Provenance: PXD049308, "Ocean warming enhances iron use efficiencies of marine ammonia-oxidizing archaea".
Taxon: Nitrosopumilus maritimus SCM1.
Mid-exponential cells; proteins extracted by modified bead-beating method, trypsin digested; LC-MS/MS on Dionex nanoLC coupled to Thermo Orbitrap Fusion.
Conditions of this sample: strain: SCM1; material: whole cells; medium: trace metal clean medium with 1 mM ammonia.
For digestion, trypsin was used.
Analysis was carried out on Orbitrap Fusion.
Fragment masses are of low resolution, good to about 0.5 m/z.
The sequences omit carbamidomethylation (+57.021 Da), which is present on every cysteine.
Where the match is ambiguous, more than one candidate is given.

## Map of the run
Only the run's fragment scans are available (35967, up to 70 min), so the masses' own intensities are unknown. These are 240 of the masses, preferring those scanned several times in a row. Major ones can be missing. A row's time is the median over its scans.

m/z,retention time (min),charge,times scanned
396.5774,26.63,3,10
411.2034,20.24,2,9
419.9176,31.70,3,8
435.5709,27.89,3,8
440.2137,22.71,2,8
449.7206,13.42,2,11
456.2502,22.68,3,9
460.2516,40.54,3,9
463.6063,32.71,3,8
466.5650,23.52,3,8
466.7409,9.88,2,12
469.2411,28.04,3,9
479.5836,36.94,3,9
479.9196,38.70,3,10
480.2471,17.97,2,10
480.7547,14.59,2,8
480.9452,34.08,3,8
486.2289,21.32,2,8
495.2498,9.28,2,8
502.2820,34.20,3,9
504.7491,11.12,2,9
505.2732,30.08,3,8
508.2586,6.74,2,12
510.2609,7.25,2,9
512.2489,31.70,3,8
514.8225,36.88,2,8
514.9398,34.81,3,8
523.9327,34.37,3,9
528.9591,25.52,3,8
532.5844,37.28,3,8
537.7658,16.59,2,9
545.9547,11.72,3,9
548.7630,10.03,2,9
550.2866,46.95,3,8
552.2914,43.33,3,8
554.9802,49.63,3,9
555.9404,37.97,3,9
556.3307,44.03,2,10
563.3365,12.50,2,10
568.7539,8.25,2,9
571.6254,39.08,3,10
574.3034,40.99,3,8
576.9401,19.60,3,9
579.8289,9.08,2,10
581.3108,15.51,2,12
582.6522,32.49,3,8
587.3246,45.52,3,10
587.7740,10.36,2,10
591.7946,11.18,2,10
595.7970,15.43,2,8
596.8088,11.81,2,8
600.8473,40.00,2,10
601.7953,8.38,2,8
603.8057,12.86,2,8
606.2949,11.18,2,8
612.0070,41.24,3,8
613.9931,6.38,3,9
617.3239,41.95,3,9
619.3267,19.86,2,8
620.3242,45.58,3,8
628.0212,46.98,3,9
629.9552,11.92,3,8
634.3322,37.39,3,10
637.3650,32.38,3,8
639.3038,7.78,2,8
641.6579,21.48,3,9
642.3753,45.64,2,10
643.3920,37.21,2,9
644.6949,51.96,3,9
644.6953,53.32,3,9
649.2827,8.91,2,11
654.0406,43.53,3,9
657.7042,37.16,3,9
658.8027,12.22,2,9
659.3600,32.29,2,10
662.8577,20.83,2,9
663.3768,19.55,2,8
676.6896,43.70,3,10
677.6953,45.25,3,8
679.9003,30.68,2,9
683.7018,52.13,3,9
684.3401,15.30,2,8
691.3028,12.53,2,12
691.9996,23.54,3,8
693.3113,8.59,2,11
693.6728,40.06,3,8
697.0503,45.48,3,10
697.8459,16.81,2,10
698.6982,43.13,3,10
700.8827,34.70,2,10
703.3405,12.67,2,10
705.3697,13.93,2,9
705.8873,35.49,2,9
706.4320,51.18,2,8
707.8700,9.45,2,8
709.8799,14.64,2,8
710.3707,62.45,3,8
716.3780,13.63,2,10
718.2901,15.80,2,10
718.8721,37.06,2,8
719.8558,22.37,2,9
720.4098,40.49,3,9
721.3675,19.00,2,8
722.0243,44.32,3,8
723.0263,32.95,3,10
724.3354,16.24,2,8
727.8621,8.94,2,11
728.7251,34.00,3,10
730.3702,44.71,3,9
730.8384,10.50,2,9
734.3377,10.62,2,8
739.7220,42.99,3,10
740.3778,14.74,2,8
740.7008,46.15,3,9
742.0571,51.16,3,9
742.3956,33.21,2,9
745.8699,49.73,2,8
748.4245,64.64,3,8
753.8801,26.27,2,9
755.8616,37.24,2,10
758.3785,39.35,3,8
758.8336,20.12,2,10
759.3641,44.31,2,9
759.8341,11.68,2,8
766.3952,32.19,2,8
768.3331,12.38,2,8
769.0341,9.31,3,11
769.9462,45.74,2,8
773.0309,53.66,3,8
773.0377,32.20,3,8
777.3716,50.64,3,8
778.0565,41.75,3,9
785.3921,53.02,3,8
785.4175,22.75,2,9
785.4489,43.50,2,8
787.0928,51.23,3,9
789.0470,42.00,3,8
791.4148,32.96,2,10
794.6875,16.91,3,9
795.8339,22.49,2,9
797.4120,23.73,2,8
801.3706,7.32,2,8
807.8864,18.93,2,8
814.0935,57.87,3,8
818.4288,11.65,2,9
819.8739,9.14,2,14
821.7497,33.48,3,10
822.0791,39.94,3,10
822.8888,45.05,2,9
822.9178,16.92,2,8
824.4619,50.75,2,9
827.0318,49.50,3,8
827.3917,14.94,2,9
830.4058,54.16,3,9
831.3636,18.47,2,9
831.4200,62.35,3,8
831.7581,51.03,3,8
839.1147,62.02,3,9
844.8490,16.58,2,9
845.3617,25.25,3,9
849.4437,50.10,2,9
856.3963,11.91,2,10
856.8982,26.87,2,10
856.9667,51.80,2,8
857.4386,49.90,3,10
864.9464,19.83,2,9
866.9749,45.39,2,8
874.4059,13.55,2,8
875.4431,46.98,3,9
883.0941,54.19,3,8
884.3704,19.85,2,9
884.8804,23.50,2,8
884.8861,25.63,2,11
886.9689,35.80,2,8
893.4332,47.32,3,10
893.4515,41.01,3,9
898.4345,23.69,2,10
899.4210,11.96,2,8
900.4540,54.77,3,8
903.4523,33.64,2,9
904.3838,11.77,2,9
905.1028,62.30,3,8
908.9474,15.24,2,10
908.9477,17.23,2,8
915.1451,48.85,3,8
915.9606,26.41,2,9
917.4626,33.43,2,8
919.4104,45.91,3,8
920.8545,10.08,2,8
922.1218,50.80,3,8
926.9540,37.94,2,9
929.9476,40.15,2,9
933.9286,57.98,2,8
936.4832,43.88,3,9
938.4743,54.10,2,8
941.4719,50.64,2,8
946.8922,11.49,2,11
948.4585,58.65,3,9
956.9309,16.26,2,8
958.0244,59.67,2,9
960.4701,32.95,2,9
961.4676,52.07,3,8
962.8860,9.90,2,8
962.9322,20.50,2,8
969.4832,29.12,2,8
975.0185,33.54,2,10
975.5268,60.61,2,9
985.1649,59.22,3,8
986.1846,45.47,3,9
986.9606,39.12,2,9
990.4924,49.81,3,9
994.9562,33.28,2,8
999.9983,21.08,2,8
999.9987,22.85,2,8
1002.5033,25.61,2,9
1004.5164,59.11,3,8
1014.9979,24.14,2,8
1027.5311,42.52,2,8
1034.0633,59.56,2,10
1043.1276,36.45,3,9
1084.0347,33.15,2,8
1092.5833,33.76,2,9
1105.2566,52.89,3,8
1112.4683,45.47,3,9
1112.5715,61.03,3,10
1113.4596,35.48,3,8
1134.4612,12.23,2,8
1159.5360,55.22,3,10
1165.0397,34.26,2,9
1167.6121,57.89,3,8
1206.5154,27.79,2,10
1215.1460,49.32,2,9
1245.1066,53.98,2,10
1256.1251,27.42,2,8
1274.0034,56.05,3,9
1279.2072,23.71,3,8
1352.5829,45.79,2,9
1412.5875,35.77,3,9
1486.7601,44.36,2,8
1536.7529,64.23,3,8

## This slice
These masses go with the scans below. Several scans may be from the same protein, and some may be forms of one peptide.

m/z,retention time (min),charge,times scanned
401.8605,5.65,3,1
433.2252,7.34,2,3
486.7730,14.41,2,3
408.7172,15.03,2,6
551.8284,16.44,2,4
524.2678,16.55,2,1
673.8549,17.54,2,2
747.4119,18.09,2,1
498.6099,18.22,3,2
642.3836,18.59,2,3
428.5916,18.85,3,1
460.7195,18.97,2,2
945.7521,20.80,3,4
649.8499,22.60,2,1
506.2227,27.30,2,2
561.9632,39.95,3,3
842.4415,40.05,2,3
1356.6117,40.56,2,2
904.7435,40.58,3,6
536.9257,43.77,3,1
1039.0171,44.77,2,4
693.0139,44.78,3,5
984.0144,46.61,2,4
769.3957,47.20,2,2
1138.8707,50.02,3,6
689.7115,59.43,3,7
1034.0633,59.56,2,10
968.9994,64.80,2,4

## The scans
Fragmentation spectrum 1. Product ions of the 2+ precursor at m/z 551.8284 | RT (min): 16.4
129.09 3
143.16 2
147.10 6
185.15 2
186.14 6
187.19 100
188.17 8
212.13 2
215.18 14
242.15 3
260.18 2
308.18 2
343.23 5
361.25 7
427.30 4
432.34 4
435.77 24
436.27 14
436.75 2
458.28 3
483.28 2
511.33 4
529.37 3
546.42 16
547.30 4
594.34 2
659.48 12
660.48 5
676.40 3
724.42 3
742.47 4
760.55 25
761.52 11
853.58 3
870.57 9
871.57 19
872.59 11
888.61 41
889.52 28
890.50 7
Call: TIQTINATLK (very strong)
Annotated peaks:
147.10: y1
260.18: y2
361.25: y3
432.34: y4
546.42: y5
659.48: y6
760.55: y7
888.61: y8
215.18: b2
343.23: b3
129.09: y1-H2O
242.15: y2-H2O
870.57: y8-H2O
871.57: y8-NH3
435.77: y8-H2O²⁺
427.30: b4-NH3
724.42: b7-H2O
187.19: a2
547.30: y5 isotope
660.48: y6 isotope
761.52: y7 isotope
872.59: y8-NH3 isotope
889.52: y8 isotope

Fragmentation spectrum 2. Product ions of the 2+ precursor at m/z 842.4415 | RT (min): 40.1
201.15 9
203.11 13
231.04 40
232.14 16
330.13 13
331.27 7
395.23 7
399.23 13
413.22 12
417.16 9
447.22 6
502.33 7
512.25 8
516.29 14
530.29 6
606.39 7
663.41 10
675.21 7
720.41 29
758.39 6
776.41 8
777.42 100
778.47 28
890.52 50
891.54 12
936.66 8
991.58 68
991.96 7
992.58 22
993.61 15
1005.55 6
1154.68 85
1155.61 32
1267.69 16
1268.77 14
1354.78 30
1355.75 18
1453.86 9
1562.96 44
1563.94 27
Call: TEVSLYTLGGFGQVGR (very strong)
Annotated peaks:
232.14: y2
331.27: y3
516.29: y5
663.41: y6
720.41: y7
777.42: y8
890.52: y9
991.58: y10
1154.68: y11
1267.69: y12
1354.78: y13
1453.86: y14
231.04: b2
330.13: b3
417.16: b4
530.29: b5
399.23: b4-H2O
512.25: b5-H2O
675.21: b6-H2O
776.41: b7-H2O
203.11: a2
502.33: a5
936.66: a9
778.47: y8 isotope
891.54: y9 isotope
1155.61: y11 isotope
1268.77: y12 isotope
1355.75: y13 isotope

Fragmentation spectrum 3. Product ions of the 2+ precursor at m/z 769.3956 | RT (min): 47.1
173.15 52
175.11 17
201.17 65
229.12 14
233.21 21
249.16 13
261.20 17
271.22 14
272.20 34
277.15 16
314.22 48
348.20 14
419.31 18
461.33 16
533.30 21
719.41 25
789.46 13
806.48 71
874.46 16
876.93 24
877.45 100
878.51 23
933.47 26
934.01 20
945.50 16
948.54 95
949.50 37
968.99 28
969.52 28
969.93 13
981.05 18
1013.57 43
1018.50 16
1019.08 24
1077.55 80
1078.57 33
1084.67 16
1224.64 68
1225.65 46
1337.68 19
Call: SILFEAASWNFPR (very strong)
Annotated peaks:
175.11: y1
272.20: y2
419.31: y3
533.30: y4
719.41: y5
806.48: y6
877.45: y7
948.54: y8
1077.55: y9
1224.64: y10
1337.68: y11
201.17: b2
314.22: b3
461.33: b4
789.46: y6-NH3
173.15: a2
878.51: y7 isotope
949.50: y8 isotope
1078.57: y9 isotope
1225.65: y10 isotope

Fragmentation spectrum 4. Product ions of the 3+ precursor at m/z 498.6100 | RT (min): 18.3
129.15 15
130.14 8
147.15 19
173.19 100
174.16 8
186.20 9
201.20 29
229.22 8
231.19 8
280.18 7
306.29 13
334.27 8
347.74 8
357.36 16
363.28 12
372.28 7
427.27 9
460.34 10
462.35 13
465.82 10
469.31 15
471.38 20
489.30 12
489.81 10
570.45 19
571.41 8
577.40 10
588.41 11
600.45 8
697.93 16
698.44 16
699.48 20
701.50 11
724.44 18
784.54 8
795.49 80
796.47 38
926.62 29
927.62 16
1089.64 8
Call: VPAHYPQIQEAIK (very strong)
Annotated peaks:
147.15: y1
460.34: y4
588.41: y5
701.50: y6
926.62: y8
1089.64: y9
697.93: y12²⁺
465.82: y12³⁺
129.15: y1-H2O
570.45: y5-H2O
927.62: y8 isotope

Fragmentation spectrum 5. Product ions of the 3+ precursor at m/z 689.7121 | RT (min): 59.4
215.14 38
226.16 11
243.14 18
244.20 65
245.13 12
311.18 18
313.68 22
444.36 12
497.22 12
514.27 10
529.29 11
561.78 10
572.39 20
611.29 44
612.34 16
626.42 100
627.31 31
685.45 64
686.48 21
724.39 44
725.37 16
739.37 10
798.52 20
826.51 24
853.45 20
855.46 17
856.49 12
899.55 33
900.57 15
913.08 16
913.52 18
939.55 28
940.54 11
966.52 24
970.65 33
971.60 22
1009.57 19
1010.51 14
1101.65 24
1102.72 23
Call: ELPPSSQNIMATILQSIPK (very strong)
Annotated peaks:
244.20: y2
444.36: y4
572.39: y5
685.45: y6
798.52: y7
899.55: y8
970.65: y9
1101.65: y10
243.14: b2
611.29: b6
739.37: b7
853.45: b8
966.52: b9
626.42: b12-H2O²⁺
215.14: a2
226.16: y2-H2O or b2-NH3
612.34: b6 isotope
686.48: y6 isotope
900.57: y8 isotope
971.60: y9 isotope

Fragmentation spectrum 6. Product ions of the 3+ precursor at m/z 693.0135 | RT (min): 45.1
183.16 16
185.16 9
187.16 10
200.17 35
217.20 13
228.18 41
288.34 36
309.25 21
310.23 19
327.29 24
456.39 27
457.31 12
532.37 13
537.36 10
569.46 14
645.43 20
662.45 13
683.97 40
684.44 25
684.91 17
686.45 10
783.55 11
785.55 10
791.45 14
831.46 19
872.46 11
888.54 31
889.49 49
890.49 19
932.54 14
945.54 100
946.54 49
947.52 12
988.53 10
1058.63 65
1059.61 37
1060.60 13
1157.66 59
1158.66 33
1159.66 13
Call: QEVESAFINAVNNTLADGGK (weak)
Annotated peaks:
889.49: y9
988.53: y10
791.45: b7
187.16: y2-NH3
872.46: y9-NH3
890.49: y9 isotope

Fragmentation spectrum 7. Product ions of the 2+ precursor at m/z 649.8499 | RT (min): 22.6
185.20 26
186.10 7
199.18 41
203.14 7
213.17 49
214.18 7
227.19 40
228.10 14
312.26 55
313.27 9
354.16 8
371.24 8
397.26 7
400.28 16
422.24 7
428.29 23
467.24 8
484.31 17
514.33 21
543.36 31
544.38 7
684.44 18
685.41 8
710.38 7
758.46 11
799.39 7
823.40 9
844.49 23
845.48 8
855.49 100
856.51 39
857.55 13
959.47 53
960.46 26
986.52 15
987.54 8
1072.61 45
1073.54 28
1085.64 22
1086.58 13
Call: ILIDCGINPGAR (very strong)
Annotated peaks:
400.28: y4
514.33: y5
684.44: y7
844.49: y8
959.47: y9
1072.61: y10
227.19: b2
199.18: a2
312.26: a3
685.41: y7 isotope
845.48: y8 isotope
960.46: y9 isotope
1073.54: y10 isotope

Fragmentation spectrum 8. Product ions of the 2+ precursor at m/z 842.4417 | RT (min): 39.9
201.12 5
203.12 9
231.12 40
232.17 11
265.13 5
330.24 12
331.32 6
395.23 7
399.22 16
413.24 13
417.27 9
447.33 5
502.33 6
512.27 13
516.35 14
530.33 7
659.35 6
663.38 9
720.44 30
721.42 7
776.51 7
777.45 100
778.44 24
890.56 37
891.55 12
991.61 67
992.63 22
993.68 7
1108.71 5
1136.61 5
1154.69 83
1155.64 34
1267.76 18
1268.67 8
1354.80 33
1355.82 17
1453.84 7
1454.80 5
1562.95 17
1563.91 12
The same precursor as scan 2 and at about the same time. The peaks in common include that scan's y7, y8, y9, y10, y11, y12, y13 and y14.
Call: TEVSLYTLGGFGQVGR (very strong)
Annotated peaks:
232.17: y2
516.35: y5
663.38: y6
720.44: y7
777.45: y8
890.56: y9
991.61: y10
1154.69: y11
1267.76: y12
1354.80: y13
1453.84: y14
231.12: b2
330.24: b3
417.27: b4
530.33: b5
1136.61: y11-H2O
399.22: b4-H2O
512.27: b5-H2O
776.51: b7-H2O
203.12: a2
502.33: a5
721.42: y7 isotope
778.44: y8 isotope
891.55: y9 isotope
992.63: y10 isotope
1155.64: y11 isotope
1268.67: y12 isotope
1355.82: y13 isotope
1454.80: y14 isotope

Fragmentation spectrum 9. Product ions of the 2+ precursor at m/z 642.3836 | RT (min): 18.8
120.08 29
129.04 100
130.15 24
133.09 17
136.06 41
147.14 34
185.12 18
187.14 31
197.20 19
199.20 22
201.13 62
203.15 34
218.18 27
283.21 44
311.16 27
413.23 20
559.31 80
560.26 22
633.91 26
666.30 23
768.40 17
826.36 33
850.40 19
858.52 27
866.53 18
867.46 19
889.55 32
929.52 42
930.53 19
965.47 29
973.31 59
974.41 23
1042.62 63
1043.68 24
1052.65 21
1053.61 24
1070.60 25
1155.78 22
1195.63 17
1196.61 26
Call: KIIASLVPEDAK (very strong)
Annotated peaks:
147.14: y1
218.18: y2
559.31: y5
858.52: y8
929.52: y9
1042.62: y10
1155.78: y11
129.04: y1-H2O
201.13: y2-NH3
560.26: y5 isotope
930.53: y9 isotope
1043.68: y10 isotope

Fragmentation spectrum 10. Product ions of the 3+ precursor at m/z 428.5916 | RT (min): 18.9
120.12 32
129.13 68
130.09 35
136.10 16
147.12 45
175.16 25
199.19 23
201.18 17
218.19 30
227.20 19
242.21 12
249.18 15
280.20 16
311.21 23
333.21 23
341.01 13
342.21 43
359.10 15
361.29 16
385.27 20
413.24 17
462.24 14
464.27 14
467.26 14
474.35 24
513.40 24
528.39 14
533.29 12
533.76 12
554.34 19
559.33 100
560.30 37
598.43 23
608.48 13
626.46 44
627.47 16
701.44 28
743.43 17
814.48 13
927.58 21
Same neutral mass as scan 9, in a different charge state and at about the same time. Recurring here: that scan's y1, y2 and y5.
Call: KIIASLVPEDAK (very strong)
Annotated peaks:
147.12: y1
218.19: y2
333.21: y3
462.24: y4
559.33: y5
280.20: y5²⁺
242.21: b2
513.40: b5
626.46: b6
533.76: b10²⁺
129.13: y1-H2O
201.18: y2-NH3
608.48: b6-H2O
560.30: y5 isotope
627.47: b6 isotope

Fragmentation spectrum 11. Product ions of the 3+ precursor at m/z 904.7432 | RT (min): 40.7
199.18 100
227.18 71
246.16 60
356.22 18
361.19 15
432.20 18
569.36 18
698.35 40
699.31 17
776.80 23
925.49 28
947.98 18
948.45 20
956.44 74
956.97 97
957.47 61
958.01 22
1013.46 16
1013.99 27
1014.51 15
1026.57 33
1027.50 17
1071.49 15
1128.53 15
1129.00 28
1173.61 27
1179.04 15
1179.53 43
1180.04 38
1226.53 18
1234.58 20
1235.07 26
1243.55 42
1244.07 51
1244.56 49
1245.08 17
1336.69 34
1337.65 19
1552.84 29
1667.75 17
Call: ILETDDNPFDSEYFTNIEHADAR (very strong)
Annotated peaks:
246.16: y2
361.19: y3
432.20: y4
569.36: y5
698.35: y6
925.49: y8
1026.57: y9
1173.61: y10
1336.69: y11
1552.84: y13
776.80: y13²⁺
1667.75: y14
956.44: y16²⁺
1013.46: y17²⁺
1128.53: y19²⁺
1179.04: y20²⁺
1243.55: y21²⁺
227.18: b2
356.22: b3
199.18: a2
699.31: y6 isotope
1337.65: y11 isotope

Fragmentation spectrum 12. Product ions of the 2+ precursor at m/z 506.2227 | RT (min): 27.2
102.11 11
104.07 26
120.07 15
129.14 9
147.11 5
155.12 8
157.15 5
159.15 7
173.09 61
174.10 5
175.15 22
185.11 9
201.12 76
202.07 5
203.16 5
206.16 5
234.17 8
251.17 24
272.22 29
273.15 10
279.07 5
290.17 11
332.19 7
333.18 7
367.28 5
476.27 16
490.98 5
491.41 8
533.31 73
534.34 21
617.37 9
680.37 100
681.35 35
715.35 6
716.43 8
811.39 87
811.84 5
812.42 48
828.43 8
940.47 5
Call: AEMFGWDR (very strong)
Annotated peaks:
175.15: y1
290.17: y2
476.27: y3
533.31: y4
680.37: y5
811.39: y6
940.47: y7
201.12: b2
332.19: b3
157.15: y1-H2O
272.22: y2-H2O
173.09: a2
104.07: Imm-M
120.07: Imm-F
159.15: Imm-W
534.34: y4 isotope
681.35: y5 isotope

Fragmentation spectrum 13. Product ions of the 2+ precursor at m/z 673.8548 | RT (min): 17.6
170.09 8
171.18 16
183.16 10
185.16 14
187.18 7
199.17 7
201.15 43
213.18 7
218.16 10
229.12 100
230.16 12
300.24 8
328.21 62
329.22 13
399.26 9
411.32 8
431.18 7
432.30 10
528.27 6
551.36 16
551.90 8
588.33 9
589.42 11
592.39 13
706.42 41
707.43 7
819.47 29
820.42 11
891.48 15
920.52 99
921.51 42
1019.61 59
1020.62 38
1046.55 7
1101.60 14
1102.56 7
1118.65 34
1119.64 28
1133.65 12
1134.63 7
Call: VEVVTINCGVEK (very strong)
Annotated peaks:
432.30: y4
592.39: y5
706.42: y6
819.47: y7
920.52: y8
1019.61: y9
1118.65: y10
229.12: b2
328.21: b3
528.27: b5
1101.60: y10-NH3
201.15: a2
300.24: a3
399.26: a4
707.43: y6 isotope
820.42: y7 isotope
921.51: y8 isotope
1020.62: y9 isotope
1102.56: y10-NH3 isotope
1119.64: y10 isotope

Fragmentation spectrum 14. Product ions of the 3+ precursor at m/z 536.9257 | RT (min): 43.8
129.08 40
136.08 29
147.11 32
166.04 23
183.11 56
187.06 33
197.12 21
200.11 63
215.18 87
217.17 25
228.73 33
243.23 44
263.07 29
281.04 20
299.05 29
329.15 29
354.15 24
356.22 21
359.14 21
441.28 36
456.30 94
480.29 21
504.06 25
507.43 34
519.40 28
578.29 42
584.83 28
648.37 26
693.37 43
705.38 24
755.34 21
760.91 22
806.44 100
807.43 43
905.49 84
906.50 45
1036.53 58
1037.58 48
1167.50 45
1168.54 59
Call: AQEIMMVIDHYMK (very strong)
Annotated peaks:
147.11: y1
441.28: y3
578.29: y4
693.37: y5
806.44: y6
905.49: y7
1036.53: y8
1167.50: y9
705.38: y11²⁺
200.11: b2
329.15: b3
1168.54: b10
129.08: y1-H2O
183.11: b2-NH3
507.43: b9-H2O²⁺
136.08: Imm-Y
807.43: y6 isotope
906.50: y7 isotope
1037.58: y8 isotope

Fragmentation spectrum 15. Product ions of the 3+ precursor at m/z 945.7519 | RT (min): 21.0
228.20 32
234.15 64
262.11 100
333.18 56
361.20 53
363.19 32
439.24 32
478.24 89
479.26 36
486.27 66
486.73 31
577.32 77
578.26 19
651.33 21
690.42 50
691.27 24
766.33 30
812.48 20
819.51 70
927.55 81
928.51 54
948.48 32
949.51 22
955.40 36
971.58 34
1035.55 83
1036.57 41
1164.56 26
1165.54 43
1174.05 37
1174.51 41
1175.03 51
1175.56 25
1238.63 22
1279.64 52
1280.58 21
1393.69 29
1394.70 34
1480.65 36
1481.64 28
Call: GGFVKPPEDPDDTSNDESEEIVDESK (very strong)
Annotated peaks:
234.15: y2
363.19: y3
478.24: y4
577.32: y5
690.42: y6
819.51: y7
948.48: y8
1035.55: y9
1164.56: y10
1279.64: y11
1393.69: y12
1480.65: y13
1174.05: y21²⁺
262.11: b3
361.20: b4
812.48: b8
927.55: b9
479.26: y4 isotope
578.26: y5 isotope
691.27: y6 isotope
928.51: b9 isotope
949.51: y8 isotope
1036.57: y9 isotope
1280.58: y11 isotope
1481.64: y13 isotope

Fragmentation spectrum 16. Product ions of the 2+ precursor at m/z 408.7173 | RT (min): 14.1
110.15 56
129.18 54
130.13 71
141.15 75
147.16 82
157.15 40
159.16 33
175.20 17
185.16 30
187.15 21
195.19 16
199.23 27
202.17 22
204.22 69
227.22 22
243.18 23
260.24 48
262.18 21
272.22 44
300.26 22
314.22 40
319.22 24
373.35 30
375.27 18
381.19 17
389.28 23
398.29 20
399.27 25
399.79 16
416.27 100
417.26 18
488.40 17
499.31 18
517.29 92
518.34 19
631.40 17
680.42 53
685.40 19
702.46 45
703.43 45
Call: IWTPDGK (very strong)
Annotated peaks:
147.16: y1
204.22: y2
319.22: y3
416.27: y4
517.29: y5
703.43: y6
300.26: b2
129.18: y1-H2O
187.15: y2-NH3
398.29: y4-H2O
399.27: y4-NH3
499.31: y5-H2O
685.40: y6-H2O
272.22: a2
373.35: a3
399.79: precursor-H2O²⁺
159.16: Imm-W
417.26: y4 isotope
518.34: y5 isotope

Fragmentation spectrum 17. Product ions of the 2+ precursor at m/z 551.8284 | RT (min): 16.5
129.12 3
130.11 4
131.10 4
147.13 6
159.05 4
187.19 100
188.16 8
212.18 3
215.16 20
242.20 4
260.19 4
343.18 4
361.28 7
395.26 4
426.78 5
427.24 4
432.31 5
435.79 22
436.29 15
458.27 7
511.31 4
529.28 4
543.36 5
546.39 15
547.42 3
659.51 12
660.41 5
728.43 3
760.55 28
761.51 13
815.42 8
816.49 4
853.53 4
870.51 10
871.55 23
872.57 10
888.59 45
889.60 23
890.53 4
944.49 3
The same precursor as scan 1 and at about the same time. The peaks in common include scan 1's y1, y2, y3, y4, y5, y6, y7 and y8.
Call: TIQTINATLK (very strong)
Annotated peaks:
147.13: y1
260.19: y2
361.28: y3
432.31: y4
546.39: y5
659.51: y6
760.55: y7
888.59: y8
215.16: b2
129.12: y1-H2O
130.11: y1-NH3
242.20: y2-H2O
870.51: y8-H2O
871.55: y8-NH3
435.79: y8-H2O²⁺
427.24: b4-NH3
187.19: a2
815.42: a8
547.42: y5 isotope
660.41: y6 isotope
761.51: y7 isotope
872.57: y8-NH3 isotope
889.60: y8 isotope

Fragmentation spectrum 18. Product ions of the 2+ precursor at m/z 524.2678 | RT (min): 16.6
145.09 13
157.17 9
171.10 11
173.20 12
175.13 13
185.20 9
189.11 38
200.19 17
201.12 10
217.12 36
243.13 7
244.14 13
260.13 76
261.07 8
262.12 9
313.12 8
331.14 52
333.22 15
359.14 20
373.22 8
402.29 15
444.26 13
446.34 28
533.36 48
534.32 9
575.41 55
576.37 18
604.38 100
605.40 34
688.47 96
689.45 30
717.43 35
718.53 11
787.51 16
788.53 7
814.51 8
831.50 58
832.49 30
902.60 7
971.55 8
Call: SENLAMNIR (very strong)
Annotated peaks:
175.13: y1
402.29: y3
533.36: y4
604.38: y5
717.43: y6
831.50: y7
217.12: b2
331.14: b3
444.26: b4
157.17: y1-H2O
814.51: y7-NH3
313.12: b3-H2O
189.11: a2
534.32: y4 isotope
605.40: y5 isotope
718.53: y6 isotope
832.49: y7 isotope

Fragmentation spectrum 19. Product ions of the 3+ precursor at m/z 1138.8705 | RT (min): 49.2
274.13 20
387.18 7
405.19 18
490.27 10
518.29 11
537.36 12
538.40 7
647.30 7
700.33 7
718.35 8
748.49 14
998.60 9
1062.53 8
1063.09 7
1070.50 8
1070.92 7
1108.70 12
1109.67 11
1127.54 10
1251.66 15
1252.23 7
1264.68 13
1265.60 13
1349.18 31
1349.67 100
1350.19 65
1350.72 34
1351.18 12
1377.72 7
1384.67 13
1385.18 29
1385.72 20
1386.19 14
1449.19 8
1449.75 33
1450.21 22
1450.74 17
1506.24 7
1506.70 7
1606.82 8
Call: SGEMIEAPVFTEGMISEASAIHESYPEYLAR (strong)
Annotated peaks:
748.49: y6
998.60: y8
1264.68: y10
1377.72: y11
1606.82: y14
1062.53: y19²⁺
1349.18: y24²⁺
1384.67: y25²⁺
1449.19: y26²⁺
274.13: b3
405.19: b4
518.29: b5
647.30: b6
718.35: b7
387.18: b4-H2O
700.33: b7-H2O
490.27: a5
1265.60: y10 isotope

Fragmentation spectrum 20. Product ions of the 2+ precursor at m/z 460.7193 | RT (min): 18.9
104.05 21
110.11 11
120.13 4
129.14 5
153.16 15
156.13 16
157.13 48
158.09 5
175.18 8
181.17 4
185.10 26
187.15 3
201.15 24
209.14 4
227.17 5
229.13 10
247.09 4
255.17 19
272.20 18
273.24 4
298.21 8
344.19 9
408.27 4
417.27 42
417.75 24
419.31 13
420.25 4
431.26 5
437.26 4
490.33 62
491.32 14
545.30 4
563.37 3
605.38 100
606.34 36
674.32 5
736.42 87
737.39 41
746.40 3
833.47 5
Call: SPMDAFPR (very strong)
Annotated peaks:
175.18: y1
272.20: y2
419.31: y3
490.33: y4
605.38: y5
736.42: y6
833.47: y7
417.27: y7²⁺
185.10: b2
431.26: b4
746.40: b7
255.17: y2-NH3
408.27: y7-H2O²⁺
298.21: b3-H2O
157.13: a2
104.05: Imm-M
120.13: Imm-F
420.25: y3 isotope
491.32: y4 isotope
606.34: y5 isotope
737.39: y6 isotope

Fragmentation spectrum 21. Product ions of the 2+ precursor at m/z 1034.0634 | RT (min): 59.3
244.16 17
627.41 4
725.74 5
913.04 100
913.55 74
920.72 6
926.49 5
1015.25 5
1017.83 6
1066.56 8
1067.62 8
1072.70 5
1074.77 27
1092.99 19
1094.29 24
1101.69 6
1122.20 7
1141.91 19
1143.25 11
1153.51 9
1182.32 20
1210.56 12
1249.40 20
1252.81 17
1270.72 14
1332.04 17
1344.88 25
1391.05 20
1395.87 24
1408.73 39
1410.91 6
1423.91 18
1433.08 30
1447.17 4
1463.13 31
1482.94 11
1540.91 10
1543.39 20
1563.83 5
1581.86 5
Call: ELPPSSQNIMATILQSIPK (weak)
Annotated peaks:
244.16: y2
1101.69: y10
913.04: y17²⁺

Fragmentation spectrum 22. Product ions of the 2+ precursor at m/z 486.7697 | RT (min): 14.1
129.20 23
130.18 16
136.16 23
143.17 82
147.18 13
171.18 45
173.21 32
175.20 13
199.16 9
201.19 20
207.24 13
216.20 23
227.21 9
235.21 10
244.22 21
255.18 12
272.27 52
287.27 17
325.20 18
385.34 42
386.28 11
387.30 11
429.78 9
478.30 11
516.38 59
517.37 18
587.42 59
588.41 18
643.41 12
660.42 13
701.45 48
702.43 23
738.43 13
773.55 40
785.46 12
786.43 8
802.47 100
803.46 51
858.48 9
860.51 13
Call: AVTNAMIPR (very strong)
Annotated peaks:
175.20: y1
385.34: y3
516.38: y4
587.42: y5
701.45: y6
802.47: y7
171.18: b2
785.46: y7-NH3
143.17: a2
244.22: a3
255.18: y2-NH3 or b3-NH3
272.27: y2 or b3
517.37: y4 isotope
702.43: y6 isotope
803.46: y7 isotope

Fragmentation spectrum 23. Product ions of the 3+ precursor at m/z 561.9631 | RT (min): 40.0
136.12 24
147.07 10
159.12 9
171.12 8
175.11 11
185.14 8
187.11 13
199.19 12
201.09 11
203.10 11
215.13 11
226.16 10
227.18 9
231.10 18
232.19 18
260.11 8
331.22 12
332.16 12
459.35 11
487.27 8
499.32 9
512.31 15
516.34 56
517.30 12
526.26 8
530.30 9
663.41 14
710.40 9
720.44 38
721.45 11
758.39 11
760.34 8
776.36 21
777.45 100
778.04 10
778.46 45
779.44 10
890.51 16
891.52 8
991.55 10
The same neutral mass as scan 2, at another charge and at about the same time. Recurring here: scan 2's y2, y3, y5, y6, y7, y8, y9 and y10.
Call: TEVSLYTLGGFGQVGR (very strong)
Annotated peaks:
175.11: y1
232.19: y2
331.22: y3
459.35: y4
516.34: y5
663.41: y6
720.44: y7
777.45: y8
890.51: y9
991.55: y10
231.10: b2
530.30: b5
215.13: y2-NH3
499.32: y5-NH3
760.34: y8-NH3
487.27: y10-H2O²⁺
512.31: b5-H2O
776.36: b7-H2O
203.10: a2
136.12: Imm-Y
517.30: y5 isotope
721.45: y7 isotope
891.52: y9 isotope

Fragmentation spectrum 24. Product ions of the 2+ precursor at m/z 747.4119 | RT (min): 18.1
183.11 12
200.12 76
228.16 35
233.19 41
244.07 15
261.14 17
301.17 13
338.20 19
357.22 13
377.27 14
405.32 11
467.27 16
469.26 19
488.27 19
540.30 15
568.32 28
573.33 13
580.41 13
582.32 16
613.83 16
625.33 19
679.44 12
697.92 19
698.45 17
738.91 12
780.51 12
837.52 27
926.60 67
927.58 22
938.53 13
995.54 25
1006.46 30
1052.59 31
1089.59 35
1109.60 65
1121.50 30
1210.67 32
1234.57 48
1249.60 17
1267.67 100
Same neutral mass as scan 4, at another charge and at about the same time. The peaks in common include scan 4's y8, y9 and y12²⁺.
Call: VPAHYPQIQEAIK (very strong)
Annotated peaks:
926.60: y8
1089.59: y9
613.83: y10²⁺
697.92: y12²⁺
405.32: b4
568.32: b5
582.32: b10²⁺
1234.57: b11
377.27: a4
540.30: a5
927.58: y8 isotope

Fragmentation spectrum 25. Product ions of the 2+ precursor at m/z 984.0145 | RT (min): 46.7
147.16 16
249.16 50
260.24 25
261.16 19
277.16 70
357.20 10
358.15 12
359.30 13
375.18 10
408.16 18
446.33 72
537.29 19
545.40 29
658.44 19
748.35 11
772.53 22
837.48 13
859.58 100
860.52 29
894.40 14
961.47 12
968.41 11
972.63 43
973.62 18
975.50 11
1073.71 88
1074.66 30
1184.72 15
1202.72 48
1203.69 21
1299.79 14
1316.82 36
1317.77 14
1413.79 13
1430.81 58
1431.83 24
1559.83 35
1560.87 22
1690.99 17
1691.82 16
Call: YLMENNETISNLVSVIK (very strong)
Annotated peaks:
147.16: y1
260.24: y2
359.30: y3
446.33: y4
545.40: y5
658.44: y6
772.53: y7
859.58: y8
972.63: y9
1073.71: y10
1202.72: y11
1316.82: y12
1430.81: y13
1559.83: y14
1690.99: y15
277.16: b2
408.16: b3
537.29: b4
894.40: b7
1184.72: y11-H2O
1299.79: y12-NH3
1413.79: y13-NH3
748.35: b6-NH3
249.16: a2
860.52: y8 isotope
973.62: y9 isotope
1074.66: y10 isotope
1203.69: y11 isotope
1317.77: y12 isotope
1431.83: y13 isotope
1560.87: y14 isotope
1691.82: y15 isotope

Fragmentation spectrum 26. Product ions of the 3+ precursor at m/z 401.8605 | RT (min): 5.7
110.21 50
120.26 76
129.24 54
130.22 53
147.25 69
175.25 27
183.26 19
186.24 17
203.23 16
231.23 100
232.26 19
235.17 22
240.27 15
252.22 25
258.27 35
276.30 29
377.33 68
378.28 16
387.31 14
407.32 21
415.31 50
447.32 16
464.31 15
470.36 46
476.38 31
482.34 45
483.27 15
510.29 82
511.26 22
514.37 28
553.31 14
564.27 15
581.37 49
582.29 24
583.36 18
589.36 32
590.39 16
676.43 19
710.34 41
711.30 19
Call: EFNHAEVTEK (very strong)
Annotated peaks:
147.25: y1
276.30: y2
377.33: y3
476.38: y4
676.43: y6
407.32: y7²⁺
464.31: y8²⁺
129.24: y1-H2O
510.29: b4-H2O
110.21: Imm-H
120.26: Imm-F
378.28: y3 isotope
511.26: b4-H2O isotope

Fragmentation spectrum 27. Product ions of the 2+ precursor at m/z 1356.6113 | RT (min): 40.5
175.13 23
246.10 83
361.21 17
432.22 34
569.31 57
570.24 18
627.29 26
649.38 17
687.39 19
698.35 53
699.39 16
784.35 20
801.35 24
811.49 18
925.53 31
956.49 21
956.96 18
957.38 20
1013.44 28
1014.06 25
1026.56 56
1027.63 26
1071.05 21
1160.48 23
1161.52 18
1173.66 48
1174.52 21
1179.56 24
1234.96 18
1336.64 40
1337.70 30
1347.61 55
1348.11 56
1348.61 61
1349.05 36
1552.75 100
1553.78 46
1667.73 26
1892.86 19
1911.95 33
The same neutral mass as scan 11, at another charge and at about the same time. Shared peaks include scan 11's y8, y9, y10, y11, y13, y14, y16²⁺ and y17²⁺.
Call: ILETDDNPFDSEYFTNIEHADAR (very strong)
Annotated peaks:
175.13: y1
246.10: y2
361.21: y3
432.22: y4
569.31: y5
698.35: y6
811.49: y7
925.53: y8
1026.56: y9
1173.66: y10
1336.64: y11
1552.75: y13
1667.73: y14
1911.95: y16
956.49: y16²⁺
1013.44: y17²⁺
1071.05: y18²⁺
687.39: b6
801.35: b7
1160.48: b10
784.35: b7-NH3
1347.61: precursor-H2O²⁺
570.24: y5 isotope
699.39: y6 isotope
1027.63: y9 isotope
1161.52: b10 isotope
1174.52: y10 isotope
1337.70: y11 isotope
1553.78: y13 isotope

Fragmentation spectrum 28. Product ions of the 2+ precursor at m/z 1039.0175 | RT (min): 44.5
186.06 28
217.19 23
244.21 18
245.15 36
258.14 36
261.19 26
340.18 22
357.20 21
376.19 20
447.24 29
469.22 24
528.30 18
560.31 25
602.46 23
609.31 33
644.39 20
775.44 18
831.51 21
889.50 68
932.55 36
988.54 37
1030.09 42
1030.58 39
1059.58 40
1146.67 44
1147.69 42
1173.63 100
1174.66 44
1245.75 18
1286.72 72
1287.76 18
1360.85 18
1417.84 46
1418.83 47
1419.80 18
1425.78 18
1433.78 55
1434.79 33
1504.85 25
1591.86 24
Call: QEVESAFINAVNNTLADGGK (very strong)
Annotated peaks:
261.19: y3
376.19: y4
447.24: y5
560.31: y6
775.44: y8
889.50: y9
988.54: y10
1059.58: y11
1173.63: y12
1286.72: y13
1433.78: y14
1504.85: y15
1591.86: y16
258.14: b2
357.20: b3
244.21: y3-NH3
340.18: b3-NH3
469.22: b4-NH3
644.39: b6 or y7-NH3
1030.09: precursor-H2O²⁺
1174.66: y12 isotope
1287.76: y13 isotope
1434.79: y14 isotope

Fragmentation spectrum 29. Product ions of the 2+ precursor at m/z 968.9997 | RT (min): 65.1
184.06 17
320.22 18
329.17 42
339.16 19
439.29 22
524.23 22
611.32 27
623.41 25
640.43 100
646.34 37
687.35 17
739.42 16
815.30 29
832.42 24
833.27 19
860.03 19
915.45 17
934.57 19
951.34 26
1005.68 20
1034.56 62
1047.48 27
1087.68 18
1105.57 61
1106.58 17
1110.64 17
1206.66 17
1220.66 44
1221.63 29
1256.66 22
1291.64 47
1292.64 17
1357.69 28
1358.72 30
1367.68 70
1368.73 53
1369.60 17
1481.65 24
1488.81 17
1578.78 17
Call: LQNTLFDTATGEVSIEAK (strong)
Annotated peaks:
646.34: y6
1105.57: y11
1220.66: y12
1367.68: y13
1291.64: b12
329.17: y3-H2O
339.16: b3-NH3
439.29: b4-H2O
815.30: b7-NH3
832.42: y8 or b7
915.45: b8-H2O or y9-H2O
1087.68: b10-H2O or y11-H2O
1106.58: y11 isotope
1221.63: y12 isotope
1292.64: b12 isotope
1368.73: y13 isotope

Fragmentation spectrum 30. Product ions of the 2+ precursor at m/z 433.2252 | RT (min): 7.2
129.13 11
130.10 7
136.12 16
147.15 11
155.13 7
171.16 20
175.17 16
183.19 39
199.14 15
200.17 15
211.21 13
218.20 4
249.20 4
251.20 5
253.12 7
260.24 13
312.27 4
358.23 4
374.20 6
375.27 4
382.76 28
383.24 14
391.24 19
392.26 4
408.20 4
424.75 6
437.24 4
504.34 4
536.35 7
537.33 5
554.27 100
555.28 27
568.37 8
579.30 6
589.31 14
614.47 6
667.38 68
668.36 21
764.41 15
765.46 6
Call: TPIYSER (very strong)
Annotated peaks:
175.17: y1
391.24: y3
554.27: y4
667.38: y5
764.41: y6
382.76: y6²⁺
199.14: b2
312.27: b3
374.20: y3-NH3
536.35: y4-H2O
171.16: a2
136.12: Imm-Y
392.26: y3 isotope
555.28: y4 isotope
668.36: y5 isotope
765.46: y6 isotope

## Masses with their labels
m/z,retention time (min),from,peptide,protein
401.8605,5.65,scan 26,EFNHAEVTEK,fttA
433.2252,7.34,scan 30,TPIYSER,fttA
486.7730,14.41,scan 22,AVTNAMIPR,Sodium/hydrogen exchanger (A9A512)
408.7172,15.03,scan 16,IWTPDGK,Blue (Type 1) copper domain protein (A9A4P7)
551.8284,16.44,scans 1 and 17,TIQTINATLK,fttA
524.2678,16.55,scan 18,SENLAMNIR,fttA
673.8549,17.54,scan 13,VEVVTINCGVEK,fttA
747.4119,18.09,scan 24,VPAHYPQIQEAIK,fttA
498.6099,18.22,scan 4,VPAHYPQIQEAIK,fttA
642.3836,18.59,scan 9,KIIASLVPEDAK,fttA
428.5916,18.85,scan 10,KIIASLVPEDAK,fttA
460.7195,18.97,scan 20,SPMDAFPR,fttA
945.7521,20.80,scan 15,GGFVKPPEDPDDTSNDESEEIVDESK,Sodium/hydrogen exchanger (A9A512)
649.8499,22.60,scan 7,ILIDCGINPGAR,fttA
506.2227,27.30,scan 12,AEMFGWDR,Blue (Type 1) copper domain protein (A9A4P7)
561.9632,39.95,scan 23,TEVSLYTLGGFGQVGR,fttA
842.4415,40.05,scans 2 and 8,TEVSLYTLGGFGQVGR,fttA
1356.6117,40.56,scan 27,ILETDDNPFDSEYFTNIEHADAR,fttA
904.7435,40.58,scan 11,ILETDDNPFDSEYFTNIEHADAR,fttA
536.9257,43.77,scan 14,AQEIMMVIDHYMK,fttA
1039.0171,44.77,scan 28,QEVESAFINAVNNTLADGGK,fttA
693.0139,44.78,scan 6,QEVESAFINAVNNTLADGGK (uncertain),"fttA, if the peptide is right"
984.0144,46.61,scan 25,YLMENNETISNLVSVIK,fttA
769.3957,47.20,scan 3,SILFEAASWNFPR,fttA
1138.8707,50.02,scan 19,SGEMIEAPVFTEGMISEASAIHESYPEYLAR,fttA
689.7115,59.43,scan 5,ELPPSSQNIMATILQSIPK,fttA
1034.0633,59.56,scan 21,ELPPSSQNIMATILQSIPK (uncertain),"fttA, if the peptide is right"
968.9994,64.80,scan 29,LQNTLFDTATGEVSIEAK,fttA

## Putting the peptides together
- Scans 1, 2, 3, 4, 5, 7, 8, 9, 10, 11, 13, 14, 17, 18, 19, 20, 23, 24, 25, 26, 27, 28, 29 and 30: 18 peptides of Transcription termination factor FttA (fttA, A9A2U6). These scans cover residues 9-27, 50-66, 86-115, 126-135, 152-161, 187-202, 214-233, 299-305, 367-379, 400-419, 430-473, 479-501, 571-582, 619-627 and 632-644 of its 646 residues. Scans 6 and 21 may belong here too.
- Scans 12 and 16: 2 peptides of Blue (Type 1) copper domain protein (Nmar_1129, A9A4P7). These scans cover residues 176-183 and 240-246 of its 454 residues.
- Scans 15 and 22: 2 peptides of Sodium/hydrogen exchanger (Nmar_0021, A9A512). These scans cover residues 384-392 and 447-472 of its 484 residues.